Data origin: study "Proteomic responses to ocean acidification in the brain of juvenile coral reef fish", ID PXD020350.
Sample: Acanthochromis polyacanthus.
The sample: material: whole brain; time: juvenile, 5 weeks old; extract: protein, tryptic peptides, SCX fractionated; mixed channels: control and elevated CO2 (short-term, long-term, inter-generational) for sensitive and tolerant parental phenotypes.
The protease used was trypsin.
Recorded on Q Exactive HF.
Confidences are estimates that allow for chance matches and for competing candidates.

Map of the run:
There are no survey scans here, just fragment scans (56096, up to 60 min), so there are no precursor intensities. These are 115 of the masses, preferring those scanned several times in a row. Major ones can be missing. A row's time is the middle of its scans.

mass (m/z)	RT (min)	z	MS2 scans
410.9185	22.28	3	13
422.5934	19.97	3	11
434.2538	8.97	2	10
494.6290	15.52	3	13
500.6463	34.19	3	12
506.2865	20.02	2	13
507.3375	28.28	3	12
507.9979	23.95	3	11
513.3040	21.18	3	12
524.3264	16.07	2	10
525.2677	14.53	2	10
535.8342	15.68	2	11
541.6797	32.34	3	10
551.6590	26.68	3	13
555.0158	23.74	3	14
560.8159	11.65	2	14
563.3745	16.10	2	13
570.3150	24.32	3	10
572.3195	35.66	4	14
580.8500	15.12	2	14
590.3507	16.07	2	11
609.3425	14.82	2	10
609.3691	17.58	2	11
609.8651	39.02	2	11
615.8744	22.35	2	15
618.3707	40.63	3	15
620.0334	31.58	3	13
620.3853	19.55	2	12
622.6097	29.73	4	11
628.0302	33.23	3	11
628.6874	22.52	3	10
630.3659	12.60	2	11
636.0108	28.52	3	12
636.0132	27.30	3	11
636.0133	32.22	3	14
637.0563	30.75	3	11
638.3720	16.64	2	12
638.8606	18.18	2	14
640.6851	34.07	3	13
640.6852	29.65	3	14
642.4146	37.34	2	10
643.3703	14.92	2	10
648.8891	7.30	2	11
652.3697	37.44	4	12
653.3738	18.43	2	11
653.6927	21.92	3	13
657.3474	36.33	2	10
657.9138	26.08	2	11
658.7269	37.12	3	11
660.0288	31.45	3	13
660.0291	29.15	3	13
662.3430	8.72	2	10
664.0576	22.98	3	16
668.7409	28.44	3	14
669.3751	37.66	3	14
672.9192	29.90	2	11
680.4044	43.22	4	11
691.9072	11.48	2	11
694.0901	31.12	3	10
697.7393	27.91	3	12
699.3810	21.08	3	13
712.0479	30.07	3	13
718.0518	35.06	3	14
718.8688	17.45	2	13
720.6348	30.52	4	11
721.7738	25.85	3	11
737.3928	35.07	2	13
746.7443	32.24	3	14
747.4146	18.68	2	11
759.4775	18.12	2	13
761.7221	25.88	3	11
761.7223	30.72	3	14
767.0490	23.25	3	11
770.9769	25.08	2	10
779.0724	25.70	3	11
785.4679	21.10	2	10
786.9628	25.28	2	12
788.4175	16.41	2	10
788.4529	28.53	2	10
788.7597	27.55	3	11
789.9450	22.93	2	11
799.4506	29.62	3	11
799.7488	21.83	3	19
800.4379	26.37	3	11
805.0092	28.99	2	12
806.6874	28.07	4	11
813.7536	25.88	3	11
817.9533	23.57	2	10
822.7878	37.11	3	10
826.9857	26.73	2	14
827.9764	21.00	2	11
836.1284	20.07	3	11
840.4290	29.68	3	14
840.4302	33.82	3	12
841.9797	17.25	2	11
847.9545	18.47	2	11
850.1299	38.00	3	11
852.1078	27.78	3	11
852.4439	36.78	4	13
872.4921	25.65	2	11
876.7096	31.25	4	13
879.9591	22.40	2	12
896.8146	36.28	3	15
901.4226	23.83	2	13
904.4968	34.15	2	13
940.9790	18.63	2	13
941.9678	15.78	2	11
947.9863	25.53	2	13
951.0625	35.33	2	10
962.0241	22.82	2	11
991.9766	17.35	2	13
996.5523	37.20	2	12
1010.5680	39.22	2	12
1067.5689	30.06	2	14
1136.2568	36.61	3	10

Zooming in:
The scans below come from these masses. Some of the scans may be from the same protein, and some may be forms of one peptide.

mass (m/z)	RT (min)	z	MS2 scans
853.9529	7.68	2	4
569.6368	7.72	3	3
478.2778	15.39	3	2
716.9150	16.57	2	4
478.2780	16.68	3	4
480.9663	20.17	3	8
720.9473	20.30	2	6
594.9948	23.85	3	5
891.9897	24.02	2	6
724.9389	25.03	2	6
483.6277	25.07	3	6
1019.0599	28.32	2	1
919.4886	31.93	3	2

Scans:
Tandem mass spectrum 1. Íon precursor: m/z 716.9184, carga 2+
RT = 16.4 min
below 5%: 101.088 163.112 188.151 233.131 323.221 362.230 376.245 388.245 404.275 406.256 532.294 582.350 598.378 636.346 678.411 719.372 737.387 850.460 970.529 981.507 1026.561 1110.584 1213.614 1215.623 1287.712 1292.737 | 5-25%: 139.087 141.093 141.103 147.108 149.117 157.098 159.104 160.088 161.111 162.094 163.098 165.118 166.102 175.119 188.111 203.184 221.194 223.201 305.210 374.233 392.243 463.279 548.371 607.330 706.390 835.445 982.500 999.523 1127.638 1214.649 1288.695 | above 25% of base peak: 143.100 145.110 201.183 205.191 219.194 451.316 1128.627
What each peak is:
- 305.21: tag ion
- 392.24: b1
- 451.32: y1
- 463.28: b2
- 532.29: b3-H2O
- 598.38: y2
- 607.33: b4
- 706.39: b5
- 835.45: b6
- 970.53: y6
- 982.50: b7
First choice: [+304.2054]-SASGVEFK[+304.2054]
Conf.: strong
Other candidates: -

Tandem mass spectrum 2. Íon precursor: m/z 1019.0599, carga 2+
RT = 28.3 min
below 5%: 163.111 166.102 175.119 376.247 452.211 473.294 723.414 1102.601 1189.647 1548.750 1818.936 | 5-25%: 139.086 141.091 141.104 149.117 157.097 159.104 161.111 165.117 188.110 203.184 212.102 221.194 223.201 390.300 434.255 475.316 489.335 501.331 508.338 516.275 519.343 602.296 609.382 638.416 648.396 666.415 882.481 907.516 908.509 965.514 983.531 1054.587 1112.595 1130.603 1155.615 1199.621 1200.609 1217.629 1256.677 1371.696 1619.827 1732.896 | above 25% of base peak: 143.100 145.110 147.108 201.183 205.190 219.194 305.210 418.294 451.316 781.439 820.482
What each peak is:
- 212.10: PN internal
- 305.21: tag ion
- 390.30: a1
- 418.29: b1
- 451.32: y1
- 501.33: b2-H2O
- 508.34: y2
- 519.34: b2
- 609.38: y3
- 638.42: a3
- 648.40: b3-H2O
- 666.42: b3
- 781.44: b4
- 820.48: y5
- 882.48: b5
- 907.52: y6
- 965.51: b6-H2O
- 983.53: b6
- 1054.59: y7
- 1102.60: a7
- 1112.60: b7-H2O
- 1130.60: b7
- 1155.62: y8
- 1199.62: b8-H2O
- 1217.63: b8
- 1256.68: y9
- 1371.70: y10
- 1619.83: y12
First choice: [+304.2054]-LTFDTTFSPNTGK[+304.2054]
Conf.: very strong
Other candidates: -

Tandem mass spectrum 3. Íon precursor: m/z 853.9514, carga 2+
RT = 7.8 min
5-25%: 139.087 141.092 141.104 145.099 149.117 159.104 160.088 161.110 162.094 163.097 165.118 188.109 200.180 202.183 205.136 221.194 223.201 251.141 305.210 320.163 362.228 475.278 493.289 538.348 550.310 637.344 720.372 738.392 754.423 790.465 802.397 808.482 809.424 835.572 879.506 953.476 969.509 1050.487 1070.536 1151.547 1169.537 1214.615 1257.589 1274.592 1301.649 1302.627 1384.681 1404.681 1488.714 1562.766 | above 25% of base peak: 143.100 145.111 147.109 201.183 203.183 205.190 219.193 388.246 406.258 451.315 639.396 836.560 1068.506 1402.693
What each peak is:
- 305.21: tag ion
- 406.26: b1
- 451.32: y1
- 475.28: b2-H2O
- 493.29: b2
- 538.35: y2
- 550.31: b3
- 637.34: b4
- 639.40: y3
- 720.37: b5-H2O
- 738.39: b5
- 754.42: y4
- 953.48: b7
- 969.51: y6
- 1050.49: b8-H2O
- 1068.51: b8
- 1151.55: b9-H2O
- 1169.54: b9
- 1214.62: y9
- 1301.65: y10
First choice: [+304.2054]-TSGSTNTDTSK[+304.2054]
Conf.: very strong
Other candidates: -

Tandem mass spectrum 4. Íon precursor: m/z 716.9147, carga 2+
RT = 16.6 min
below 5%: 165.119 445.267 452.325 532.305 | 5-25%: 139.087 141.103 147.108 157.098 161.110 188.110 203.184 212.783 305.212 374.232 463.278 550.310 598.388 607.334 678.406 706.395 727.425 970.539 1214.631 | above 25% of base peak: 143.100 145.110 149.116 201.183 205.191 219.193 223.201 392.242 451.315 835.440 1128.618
Same precursor as scan 1 and at about the same time. Recurring here: that scan's b1, b2, b4, b5, b6, y1, y2 and y6.
What each peak is:
- 305.21: tag ion
- 392.24: b1
- 445.27: b2-H2O
- 451.32: y1
- 463.28: b2
- 532.31: b3-H2O
- 550.31: b3
- 598.39: y2
- 607.33: b4
- 678.41: a5
- 706.40: b5
- 727.43: y3
- 835.44: b6
- 970.54: y6
First choice: [+304.2054]-SASGVEFK[+304.2054]
Conf.: very strong
Other candidates: -

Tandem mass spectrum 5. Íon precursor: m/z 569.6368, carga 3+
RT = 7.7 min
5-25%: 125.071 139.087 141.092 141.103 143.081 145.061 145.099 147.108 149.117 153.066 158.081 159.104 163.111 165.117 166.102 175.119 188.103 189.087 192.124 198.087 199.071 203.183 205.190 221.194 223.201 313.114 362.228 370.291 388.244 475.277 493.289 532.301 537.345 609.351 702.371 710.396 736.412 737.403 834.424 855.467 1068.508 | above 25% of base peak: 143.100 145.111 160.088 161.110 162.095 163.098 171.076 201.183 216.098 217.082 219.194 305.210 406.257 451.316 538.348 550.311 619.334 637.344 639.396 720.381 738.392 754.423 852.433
The same neutral mass as scan 3, in a different charge state and at about the same time. Shared peaks include that scan's b3, b4, b5, b8, y1, y2, y3 and y4.
What each peak is:
- 145.06: SG internal
- 171.08: ST-H2O internal
- 188.10: TN-CO internal
- 189.09: ST internal
- 198.09: TN-H2O internal
- 199.07: TD-H2O internal
- 216.10: TN internal
- 217.08: TD internal
- 305.21: tag ion
- 406.26: b1
- 451.32: y1
- 475.28: b2-H2O
- 493.29: b2
- 532.30: b3-H2O
- 538.35: y2
- 550.31: b3
- 609.35: a4
- 619.33: b4-H2O
- 637.34: b4
- 639.40: y3
- 710.40: a5
- 720.38: b5-H2O
- 736.41: y4-H2O
- 738.39: b5
- 754.42: y4
- 834.42: b6-H2O
- 852.43: b6
- 855.47: y5
- 1068.51: b8
First choice: [+304.2054]-TSGSTNTDTSK[+304.2054]
Conf.: very strong
Other candidates: -

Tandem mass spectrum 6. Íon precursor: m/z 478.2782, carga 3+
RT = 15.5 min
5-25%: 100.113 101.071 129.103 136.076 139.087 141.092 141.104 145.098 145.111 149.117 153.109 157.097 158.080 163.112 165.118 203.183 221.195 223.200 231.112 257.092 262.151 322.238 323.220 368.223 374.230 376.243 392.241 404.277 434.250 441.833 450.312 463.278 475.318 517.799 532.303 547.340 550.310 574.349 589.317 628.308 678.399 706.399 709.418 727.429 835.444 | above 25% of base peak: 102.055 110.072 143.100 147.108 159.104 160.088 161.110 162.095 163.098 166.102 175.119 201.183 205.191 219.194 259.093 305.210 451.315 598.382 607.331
Same neutral mass as scan 4, at another charge. The peaks in common include that scan's b2, b3, b4, b5, b6, y1, y2 and y3.
What each peak is:
- 102.06: immonium E
- 305.21: tag ion
- 392.24: b1
- 451.32: y1
- 463.28: b2
- 532.30: b3-H2O
- 550.31: b3
- 589.32: b4-H2O
- 598.38: y2
- 607.33: b4
- 706.40: b5
- 709.42: y3-H2O
- 727.43: y3
- 835.44: b6
First choice: [+304.2054]-SASGVEFK[+304.2054]
Conf.: very strong
Other candidates: -

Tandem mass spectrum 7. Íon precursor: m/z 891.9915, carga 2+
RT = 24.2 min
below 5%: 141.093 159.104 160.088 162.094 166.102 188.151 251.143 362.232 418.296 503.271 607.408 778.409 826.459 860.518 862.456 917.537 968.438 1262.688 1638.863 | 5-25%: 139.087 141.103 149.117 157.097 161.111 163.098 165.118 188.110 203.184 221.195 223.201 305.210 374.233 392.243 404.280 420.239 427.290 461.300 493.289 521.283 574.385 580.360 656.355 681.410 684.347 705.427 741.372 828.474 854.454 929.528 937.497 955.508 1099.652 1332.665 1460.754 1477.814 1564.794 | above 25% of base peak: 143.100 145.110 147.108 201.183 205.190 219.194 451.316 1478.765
What each peak is:
- 305.21: tag ion
- 392.24: b1
- 451.32: y1
- 493.29: a2
- 503.27: b2-H2O
- 521.28: b2
- 580.36: y2
- 656.36: a3
- 681.41: y3
- 684.35: b3
- 741.37: b4
- 826.46: a5
- 828.47: y4
- 854.45: b5
- 929.53: y5
- 937.50: b6-H2O
- 955.51: b6
- 1262.69: y8
- 1332.67: b9
First choice: [+304.2054]-SEYGLTFTEK[+304.2054]
Conf.: very strong
Other candidates: -

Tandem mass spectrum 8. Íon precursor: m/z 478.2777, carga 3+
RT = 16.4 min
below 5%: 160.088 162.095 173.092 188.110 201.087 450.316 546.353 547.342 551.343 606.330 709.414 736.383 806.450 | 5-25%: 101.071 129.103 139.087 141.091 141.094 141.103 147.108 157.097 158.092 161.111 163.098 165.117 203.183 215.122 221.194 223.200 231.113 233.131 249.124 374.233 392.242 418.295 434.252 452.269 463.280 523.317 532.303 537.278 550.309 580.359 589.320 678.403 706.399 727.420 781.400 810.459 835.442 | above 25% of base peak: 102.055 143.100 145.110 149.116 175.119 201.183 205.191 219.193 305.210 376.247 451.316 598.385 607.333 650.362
The same precursor as scan 6. The peaks in common include that scan's b2, b3, b4, b5, b6, y1, y2 and y3.
What each peak is:
- 102.06: immonium E
- 305.21: tag ion
- 392.24: b1
- 451.32: y1
- 463.28: b2
- 532.30: b3-H2O
- 550.31: b3
- 589.32: b4-H2O
- 598.39: y2
- 607.33: b4
- 678.40: a5
- 706.40: b5
- 709.41: y3-H2O
- 727.42: y3
- 835.44: b6
First choice: [+304.2054]-SASGVEFK[+304.2054]
Conf.: very strong
Other candidates: -

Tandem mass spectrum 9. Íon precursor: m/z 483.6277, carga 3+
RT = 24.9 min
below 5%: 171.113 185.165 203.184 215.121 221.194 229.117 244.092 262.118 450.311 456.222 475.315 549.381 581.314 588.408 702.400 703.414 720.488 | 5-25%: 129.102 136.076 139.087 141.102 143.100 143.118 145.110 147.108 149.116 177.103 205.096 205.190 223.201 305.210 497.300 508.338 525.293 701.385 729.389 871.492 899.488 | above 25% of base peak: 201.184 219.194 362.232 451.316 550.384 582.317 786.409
What each peak is:
- 136.08: immonium Y
- 143.12: GL-CO internal
- 171.11: GL internal
- 177.10: GF-CO internal
- 205.10: GF internal
- 262.12: GFG internal
- 305.21: tag ion
- 362.23: b1
- 451.32: y1
- 497.30: a2
- 525.29: b2
- 550.38: y2
- 582.32: b3
- 701.39: a4
- 720.49: y4
- 729.39: b4
- 786.41: b5
- 871.49: a6
- 899.49: b6
First choice: [+304.2054]-GYGFGLVK[+304.2054]
Conf.: very strong
Other candidates: -

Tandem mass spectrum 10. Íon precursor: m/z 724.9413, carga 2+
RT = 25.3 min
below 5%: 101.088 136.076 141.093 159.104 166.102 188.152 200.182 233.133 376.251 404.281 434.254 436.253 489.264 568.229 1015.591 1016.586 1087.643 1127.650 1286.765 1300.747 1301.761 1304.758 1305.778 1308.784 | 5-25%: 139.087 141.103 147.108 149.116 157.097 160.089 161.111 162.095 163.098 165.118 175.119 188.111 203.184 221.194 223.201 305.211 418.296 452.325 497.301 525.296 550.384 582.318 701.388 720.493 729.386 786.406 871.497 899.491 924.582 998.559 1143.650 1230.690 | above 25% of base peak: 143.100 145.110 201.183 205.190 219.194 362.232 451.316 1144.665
The same neutral mass as scan 9, at another charge and at about the same time. Shared peaks include that scan's b2, b3, b4, b5, b6, y1, y2 and y4.
What each peak is:
- 136.08: immonium Y
- 305.21: tag ion
- 362.23: b1
- 451.32: y1
- 497.30: a2
- 525.30: b2
- 550.38: y2
- 582.32: b3
- 701.39: a4
- 720.49: y4
- 729.39: b4
- 786.41: b5
- 871.50: a6
- 899.49: b6
- 924.58: y6
- 998.56: b7
- 1087.64: y7
First choice: [+304.2054]-GYGFGLVK[+304.2054]
Conf.: very strong
Other candidates: -

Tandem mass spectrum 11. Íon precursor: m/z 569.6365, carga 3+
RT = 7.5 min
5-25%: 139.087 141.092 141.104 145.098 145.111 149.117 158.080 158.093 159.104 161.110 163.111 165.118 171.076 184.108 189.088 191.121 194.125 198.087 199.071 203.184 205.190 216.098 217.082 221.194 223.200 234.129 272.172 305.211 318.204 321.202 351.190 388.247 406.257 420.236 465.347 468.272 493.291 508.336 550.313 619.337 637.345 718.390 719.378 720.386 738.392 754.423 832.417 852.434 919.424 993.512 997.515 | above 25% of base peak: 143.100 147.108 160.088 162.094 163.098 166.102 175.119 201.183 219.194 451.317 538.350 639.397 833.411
The same neutral mass as scan 3, at another charge and at about the same time. Shared peaks include scan 3's b2, b3, b4, b5, y1, y2, y3 and y4.
What each peak is:
- 305.21: tag ion
- 406.26: b1
- 451.32: y1
- 493.29: b2
- 538.35: y2
- 550.31: b3
- 619.34: b4-H2O
- 637.35: b4
- 639.40: y3
- 720.39: b5-H2O
- 738.39: b5
- 754.42: y4
- 852.43: b6
First choice: [+304.2054]-TSGSTNTDTSK[+304.2054]
Conf.: very strong
Other candidates: -

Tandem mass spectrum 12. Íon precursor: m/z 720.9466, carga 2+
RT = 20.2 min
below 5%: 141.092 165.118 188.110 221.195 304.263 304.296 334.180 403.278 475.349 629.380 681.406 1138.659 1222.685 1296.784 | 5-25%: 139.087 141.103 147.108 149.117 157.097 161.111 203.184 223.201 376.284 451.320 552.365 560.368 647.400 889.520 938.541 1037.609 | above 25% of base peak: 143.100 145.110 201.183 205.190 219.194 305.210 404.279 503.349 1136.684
What each peak is:
- 305.21: tag ion
- 376.28: a1
- 404.28: b1
- 451.32: y1
- 475.35: a2
- 503.35: b2
- 552.37: y2
- 560.37: b3
- 647.40: b4
- 681.41: y3
- 889.52: b6
- 938.54: y6
- 1037.61: y7
First choice: [+304.2054]-VVGSLETK[+304.2054]
Conf.: very strong
Other candidates: -

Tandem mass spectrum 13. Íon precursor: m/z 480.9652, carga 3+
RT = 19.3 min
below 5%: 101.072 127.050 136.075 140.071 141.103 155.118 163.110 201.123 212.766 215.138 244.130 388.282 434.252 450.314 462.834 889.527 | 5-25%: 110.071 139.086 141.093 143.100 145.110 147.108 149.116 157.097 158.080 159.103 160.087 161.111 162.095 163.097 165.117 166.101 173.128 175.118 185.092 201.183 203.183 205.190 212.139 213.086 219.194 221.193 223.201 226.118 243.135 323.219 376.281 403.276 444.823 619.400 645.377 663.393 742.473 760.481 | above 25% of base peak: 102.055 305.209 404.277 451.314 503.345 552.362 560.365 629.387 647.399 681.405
The same neutral mass as scan 12, in a different charge state. Recurring here: that scan's b1, b2, b3, b4, b6, y1, y2 and y3.
What each peak is:
- 102.06: immonium E
- 157.10: VG internal
- 173.13: SL-CO internal
- 201.12: SL internal
- 305.21: tag ion
- 376.28: a1
- 404.28: b1
- 451.31: y1
- 503.35: b2
- 552.36: y2
- 560.37: b3
- 619.40: a4
- 629.39: b4-H2O
- 647.40: b4
- 663.39: y3-H2O
- 681.41: y3
- 742.47: b5-H2O
- 760.48: b5
- 889.53: b6
First choice: [+304.2054]-VVGSLETK[+304.2054]
Conf.: very strong
Other candidates: -

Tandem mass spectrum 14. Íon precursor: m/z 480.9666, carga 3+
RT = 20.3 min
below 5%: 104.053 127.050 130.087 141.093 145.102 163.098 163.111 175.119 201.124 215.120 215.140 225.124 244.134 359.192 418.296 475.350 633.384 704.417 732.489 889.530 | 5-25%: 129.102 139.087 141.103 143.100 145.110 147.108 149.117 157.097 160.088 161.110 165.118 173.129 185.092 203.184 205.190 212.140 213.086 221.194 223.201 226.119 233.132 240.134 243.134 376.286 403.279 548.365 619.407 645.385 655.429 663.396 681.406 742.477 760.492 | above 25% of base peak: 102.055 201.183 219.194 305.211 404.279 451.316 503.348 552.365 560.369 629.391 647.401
Same neutral mass as scan 12, at another charge and at about the same time. Recurring here: that scan's b1, b2, b3, b4, b6, y1, y2 and y3.
What each peak is:
- 102.06: immonium E
- 129.10: VG-CO internal
- 157.10: VG internal
- 173.13: SL-CO internal
- 201.12: SL internal
- 215.14: LE-CO internal
- 225.12: LE-H2O internal
- 243.13: LE internal
- 305.21: tag ion
- 376.29: a1
- 404.28: b1
- 451.32: y1
- 475.35: a2
- 503.35: b2
- 552.37: y2
- 560.37: b3
- 619.41: a4
- 629.39: b4-H2O
- 647.40: b4
- 663.40: y3-H2O
- 681.41: y3
- 742.48: b5-H2O
- 889.53: b6
First choice: [+304.2054]-VVGSLETK[+304.2054]
Conf.: very strong
Other candidates: -

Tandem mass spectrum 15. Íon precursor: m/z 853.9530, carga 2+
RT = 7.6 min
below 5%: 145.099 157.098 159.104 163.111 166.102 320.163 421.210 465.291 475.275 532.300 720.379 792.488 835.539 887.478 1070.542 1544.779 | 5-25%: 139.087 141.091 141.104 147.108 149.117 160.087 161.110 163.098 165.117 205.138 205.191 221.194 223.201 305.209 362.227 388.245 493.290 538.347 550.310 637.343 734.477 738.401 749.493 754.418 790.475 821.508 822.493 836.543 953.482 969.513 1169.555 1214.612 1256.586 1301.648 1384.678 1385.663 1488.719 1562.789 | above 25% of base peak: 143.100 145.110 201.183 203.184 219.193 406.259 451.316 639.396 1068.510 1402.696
The same neutral mass as scan 5, in a different charge state and at about the same time. Recurring here: that scan's b2, b3, b4, b8, y1, y2, y3 and y4.
What each peak is:
- 305.21: tag ion
- 406.26: b1
- 451.32: y1
- 465.29: a2
- 475.28: b2-H2O
- 493.29: b2
- 532.30: b3-H2O
- 538.35: y2
- 550.31: b3
- 637.34: b4
- 639.40: y3
- 720.38: b5-H2O
- 754.42: y4
- 953.48: b7
- 969.51: y6
- 1068.51: b8
- 1169.56: b9
- 1214.61: y9
- 1256.59: b10
- 1301.65: y10
First choice: [+304.2054]-TSGSTNTDTSK[+304.2054]
Conf.: very strong
Other candidates: -

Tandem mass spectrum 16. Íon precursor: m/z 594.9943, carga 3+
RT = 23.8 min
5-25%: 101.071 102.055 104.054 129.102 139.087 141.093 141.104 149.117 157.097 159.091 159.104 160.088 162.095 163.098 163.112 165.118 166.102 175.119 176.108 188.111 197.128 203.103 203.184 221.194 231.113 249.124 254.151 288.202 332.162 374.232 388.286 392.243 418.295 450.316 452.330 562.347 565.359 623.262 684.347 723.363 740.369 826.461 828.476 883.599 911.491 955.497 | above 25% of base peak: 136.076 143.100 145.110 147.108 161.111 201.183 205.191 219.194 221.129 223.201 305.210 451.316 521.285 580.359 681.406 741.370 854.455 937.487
The same neutral mass as scan 7, at another charge and at about the same time. Shared peaks include scan 7's b3, b4, b5, b6, y1, y2, y3 and y4.
What each peak is:
- 102.06: immonium E
- 136.08: immonium Y
- 305.21: tag ion
- 392.24: b1
- 451.32: y1
- 521.29: b2
- 562.35: y2-H2O
- 580.36: y2
- 681.41: y3
- 684.35: b3
- 723.36: b4-H2O
- 741.37: b4
- 826.46: a5
- 828.48: y4
- 854.46: b5
- 937.49: b6-H2O
- 955.50: b6
First choice: [+304.2054]-SEYGLTFTEK[+304.2054]
Conf.: very strong
Other candidates: -

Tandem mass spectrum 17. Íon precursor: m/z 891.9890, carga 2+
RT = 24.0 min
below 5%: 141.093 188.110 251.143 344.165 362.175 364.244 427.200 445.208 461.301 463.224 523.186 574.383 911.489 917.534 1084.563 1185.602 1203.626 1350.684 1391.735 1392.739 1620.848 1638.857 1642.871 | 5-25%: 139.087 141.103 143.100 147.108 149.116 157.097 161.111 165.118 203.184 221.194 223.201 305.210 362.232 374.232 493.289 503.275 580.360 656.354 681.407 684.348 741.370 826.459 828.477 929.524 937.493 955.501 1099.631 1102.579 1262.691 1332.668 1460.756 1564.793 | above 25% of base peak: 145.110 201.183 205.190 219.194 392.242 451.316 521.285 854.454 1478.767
Same neutral mass as scan 16, at another charge and at about the same time. Recurring here: that scan's b3, b4, b5, b6, y1, y2, y3 and y4.
What each peak is:
- 305.21: tag ion
- 364.24: a1
- 392.24: b1
- 451.32: y1
- 493.29: a2
- 503.28: b2-H2O
- 521.29: b2
- 580.36: y2
- 656.35: a3
- 681.41: y3
- 684.35: b3
- 741.37: b4
- 826.46: a5
- 828.48: y4
- 854.45: b5
- 929.52: y5
- 937.49: b6-H2O
- 955.50: b6
- 1084.56: b7-H2O
- 1099.63: y7
- 1102.58: b7
- 1185.60: b8-H2O
- 1203.63: b8
- 1262.69: y8
- 1332.67: b9
- 1391.74: y9
- 1392.74: y9 13C
First choice: [+304.2054]-SEYGLTFTEK[+304.2054]
Conf.: very strong
Other candidates: -

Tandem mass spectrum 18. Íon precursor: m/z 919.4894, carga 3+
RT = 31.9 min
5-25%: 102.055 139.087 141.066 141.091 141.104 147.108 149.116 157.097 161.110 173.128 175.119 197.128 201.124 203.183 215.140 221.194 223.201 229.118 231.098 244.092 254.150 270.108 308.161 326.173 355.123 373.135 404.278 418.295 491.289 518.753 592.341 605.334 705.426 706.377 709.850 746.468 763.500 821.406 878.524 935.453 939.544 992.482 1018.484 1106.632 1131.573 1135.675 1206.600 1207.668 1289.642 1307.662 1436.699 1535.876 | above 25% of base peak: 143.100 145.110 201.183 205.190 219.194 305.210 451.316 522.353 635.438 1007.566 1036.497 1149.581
What each peak is:
- 102.06: immonium E
- 173.13: TV-CO internal
- 197.13: TL-H2O internal
- 201.12: TV internal
- 215.14: TL internal
- 229.12: VE internal
- 231.10: TE internal
- 244.09: DQ internal
- 305.21: tag ion
- 355.12: EDQ-H2O internal
- 373.14: EDQ internal
- 451.32: y1
- 491.29: b1
- 522.35: y2
- 605.33: b2
- 635.44: y3
- 706.38: b3
- 746.47: y4-NH3
- 763.50: y4
- 821.41: b4
- 878.52: y5
- 935.45: b5
- 1007.57: y6
- 1018.48: b6-H2O
- 1036.50: b6
- 1106.63: y7
- 1131.57: b7-H2O
- 1149.58: b7
- 1206.60: b8
- 1207.67: y8
- 1289.64: b9-H2O
- 1307.66: b9
- 1436.70: b10
First choice: [+304.2054]-WNTDNTLGTEITVEDQIAK[+304.2054]
Conf.: very strong
Other candidates: -

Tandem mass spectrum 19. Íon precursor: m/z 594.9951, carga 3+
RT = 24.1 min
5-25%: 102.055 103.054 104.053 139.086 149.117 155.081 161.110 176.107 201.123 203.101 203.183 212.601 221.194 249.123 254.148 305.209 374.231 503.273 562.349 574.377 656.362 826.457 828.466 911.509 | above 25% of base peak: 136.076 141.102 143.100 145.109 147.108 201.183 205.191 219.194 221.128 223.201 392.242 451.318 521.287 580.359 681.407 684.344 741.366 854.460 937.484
The same neutral mass as scan 17, in a different charge state and at about the same time. The peaks in common include that scan's b2, b3, b4, b5, y1, y2, y3 and y4.
What each peak is:
- 102.06: immonium E
- 136.08: immonium Y
- 221.13: TF-CO internal
- 249.12: TF internal
- 392.24: b1
- 451.32: y1
- 503.27: b2-H2O
- 521.29: b2
- 562.35: y2-H2O
- 580.36: y2
- 656.36: a3
- 681.41: y3
- 684.34: b3
- 741.37: b4
- 826.46: a5
- 828.47: y4
- 854.46: b5
- 911.51: y5-H2O
- 937.48: b6-H2O
First choice: [+304.2054]-SEYGLTFTEK[+304.2054]
Conf.: very strong
Other candidates: -

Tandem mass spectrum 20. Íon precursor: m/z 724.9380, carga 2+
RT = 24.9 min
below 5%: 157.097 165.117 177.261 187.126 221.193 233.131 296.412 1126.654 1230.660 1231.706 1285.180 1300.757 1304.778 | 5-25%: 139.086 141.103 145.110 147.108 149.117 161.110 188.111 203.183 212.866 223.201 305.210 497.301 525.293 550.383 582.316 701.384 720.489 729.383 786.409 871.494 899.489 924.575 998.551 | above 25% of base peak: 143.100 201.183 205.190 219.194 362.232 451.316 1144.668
Same neutral mass as scan 9, at another charge and at about the same time. Shared peaks include scan 9's b2, b3, b4, b5, b6, y1, y2 and y4.
What each peak is:
- 305.21: tag ion
- 362.23: b1
- 451.32: y1
- 497.30: a2
- 525.29: b2
- 550.38: y2
- 582.32: b3
- 701.38: a4
- 720.49: y4
- 729.38: b4
- 786.41: b5
- 871.49: a6
- 899.49: b6
- 924.58: y6
- 998.55: b7
First choice: [+304.2054]-GYGFGLVK[+304.2054]
Conf.: very strong
Other candidates: -

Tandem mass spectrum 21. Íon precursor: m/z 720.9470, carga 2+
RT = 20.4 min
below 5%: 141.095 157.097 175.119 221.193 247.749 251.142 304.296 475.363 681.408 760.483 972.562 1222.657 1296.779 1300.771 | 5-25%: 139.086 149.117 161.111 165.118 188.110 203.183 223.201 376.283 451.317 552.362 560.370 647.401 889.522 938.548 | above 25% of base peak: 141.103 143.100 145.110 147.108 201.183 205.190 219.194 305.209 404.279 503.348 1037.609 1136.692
Same precursor as scan 12 and at about the same time. Recurring here: scan 12's b3, b4, b6, y1, y2, y3, y6 and y7.
What each peak is:
- 305.21: tag ion
- 376.28: a1
- 404.28: b1
- 451.32: y1
- 503.35: b2
- 552.36: y2
- 560.37: b3
- 647.40: b4
- 681.41: y3
- 760.48: b5
- 889.52: b6
- 938.55: y6
- 972.56: b7-H2O
- 1037.61: y7
First choice: [+304.2054]-VVGSLETK[+304.2054]
Conf.: very strong
Other candidates: -

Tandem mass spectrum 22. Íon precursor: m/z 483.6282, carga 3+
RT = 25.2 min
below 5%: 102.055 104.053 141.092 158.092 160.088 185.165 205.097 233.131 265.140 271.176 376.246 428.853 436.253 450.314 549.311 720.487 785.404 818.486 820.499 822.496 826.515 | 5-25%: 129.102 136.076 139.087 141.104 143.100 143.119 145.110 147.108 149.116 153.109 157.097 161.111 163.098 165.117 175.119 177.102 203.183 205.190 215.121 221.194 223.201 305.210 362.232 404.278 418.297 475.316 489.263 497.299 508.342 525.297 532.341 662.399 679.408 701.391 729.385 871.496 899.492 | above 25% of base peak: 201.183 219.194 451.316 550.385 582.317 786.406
Same neutral mass as scan 20, at another charge and at about the same time. Shared peaks include that scan's b2, b3, b4, b5, b6, y1, y2 and y4.
What each peak is:
- 136.08: immonium Y
- 305.21: tag ion
- 362.23: b1
- 451.32: y1
- 497.30: a2
- 525.30: b2
- 550.39: y2
- 582.32: b3
- 701.39: a4
- 720.49: y4
- 729.39: b4
- 786.41: b5
- 871.50: a6
- 899.49: b6
First choice: [+304.2054]-GYGFGLVK[+304.2054]
Conf.: very strong
Other candidates: -

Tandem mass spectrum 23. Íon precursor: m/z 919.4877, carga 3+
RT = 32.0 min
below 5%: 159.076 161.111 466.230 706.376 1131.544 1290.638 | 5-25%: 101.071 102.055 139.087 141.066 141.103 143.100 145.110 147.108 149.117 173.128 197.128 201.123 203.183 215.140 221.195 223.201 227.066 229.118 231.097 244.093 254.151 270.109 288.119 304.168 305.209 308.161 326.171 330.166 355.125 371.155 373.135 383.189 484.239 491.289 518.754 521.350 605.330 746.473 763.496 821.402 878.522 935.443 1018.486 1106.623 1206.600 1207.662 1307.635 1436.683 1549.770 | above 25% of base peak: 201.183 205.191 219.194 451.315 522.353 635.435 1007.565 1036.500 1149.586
The same precursor as scan 18 and at about the same time. The peaks in common include scan 18's y1, y2, y3, y4, y5, y6, y7 and y8.
What each peak is:
- 101.07: immonium Q
- 102.06: immonium E
- 141.07: GT-H2O internal
- 159.08: GT internal
- 173.13: TV-CO internal
- 197.13: TL-H2O internal
- 201.12: TV internal
- 215.14: TL internal
- 229.12: VE internal
- 231.10: TE internal
- 244.09: DQ internal
- 270.11: GTE-H2O internal
- 288.12: GTE internal
- 305.21: tag ion
- 330.17: TVE internal
- 355.13: EDQ-H2O internal
- 373.14: EDQ internal
- 451.32: y1
- 491.29: b1
- 522.35: y2
- 605.33: b2
- 635.44: y3
- 706.38: b3
- 746.47: y4-NH3
- 763.50: y4
- 821.40: b4
- 878.52: y5
- 935.44: b5
- 1007.57: y6
- 1018.49: b6-H2O
- 1036.50: b6
- 1106.62: y7
- 1149.59: b7
- 1206.60: b8
- 1207.66: y8
- 1290.64: b9-NH3
- 1307.64: b9
- 1436.68: b10
- 1549.77: b11
First choice: [+304.2054]-WNTDNTLGTEITVEDQIAK[+304.2054]
Conf.: very strong
Other candidates: -

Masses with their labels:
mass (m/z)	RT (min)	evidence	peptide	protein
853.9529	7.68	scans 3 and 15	[+304.2054]-TSGSTNTDTSK[+304.2054]	Non-selective voltage-gated ion channel VDAC2 (A0A3Q1EJC2)
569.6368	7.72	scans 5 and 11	[+304.2054]-TSGSTNTDTSK[+304.2054]	Non-selective voltage-gated ion channel VDAC2 (A0A3Q1EJC2)
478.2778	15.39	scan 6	[+304.2054]-SASGVEFK[+304.2054]	Non-selective voltage-gated ion channel VDAC2 (A0A3Q1EJC2)
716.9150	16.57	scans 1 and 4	[+304.2054]-SASGVEFK[+304.2054]	Non-selective voltage-gated ion channel VDAC2 (A0A3Q1EJC2)
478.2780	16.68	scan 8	[+304.2054]-SASGVEFK[+304.2054]	Non-selective voltage-gated ion channel VDAC2 (A0A3Q1EJC2)
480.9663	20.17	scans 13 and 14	[+304.2054]-VVGSLETK[+304.2054]	Non-selective voltage-gated ion channel VDAC2 (A0A3Q1EJC2)
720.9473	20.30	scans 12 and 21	[+304.2054]-VVGSLETK[+304.2054]	Non-selective voltage-gated ion channel VDAC2 (A0A3Q1EJC2)
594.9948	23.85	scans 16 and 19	[+304.2054]-SEYGLTFTEK[+304.2054]	Non-selective voltage-gated ion channel VDAC2 (A0A3Q1EJC2)
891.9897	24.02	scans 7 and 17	[+304.2054]-SEYGLTFTEK[+304.2054]	Non-selective voltage-gated ion channel VDAC2 (A0A3Q1EJC2)
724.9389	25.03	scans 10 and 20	[+304.2054]-GYGFGLVK[+304.2054]	Non-selective voltage-gated ion channel VDAC2 (A0A3Q1EJC2)
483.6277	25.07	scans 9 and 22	[+304.2054]-GYGFGLVK[+304.2054]	Non-selective voltage-gated ion channel VDAC2 (A0A3Q1EJC2)
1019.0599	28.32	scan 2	[+304.2054]-LTFDTTFSPNTGK[+304.2054]	Non-selective voltage-gated ion channel VDAC2 (A0A3Q1EJC2)
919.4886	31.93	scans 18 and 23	[+304.2054]-WNTDNTLGTEITVEDQIAK[+304.2054]	Non-selective voltage-gated ion channel VDAC2 (A0A3Q1EJC2)

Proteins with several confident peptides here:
- Scans 1, 2, 3, 4, 5, 6, 7, 8, 9, 10, 11, 12, 13, 14, 15, 16, 17, 18, 19, 20, 21, 22 and 23: 7 peptides of Non-selective voltage-gated ion channel VDAC2 (A0A3Q1EJC2). These scans cover residues 21-28, 35-61, 65-93 and 97-109 of its 283 residues.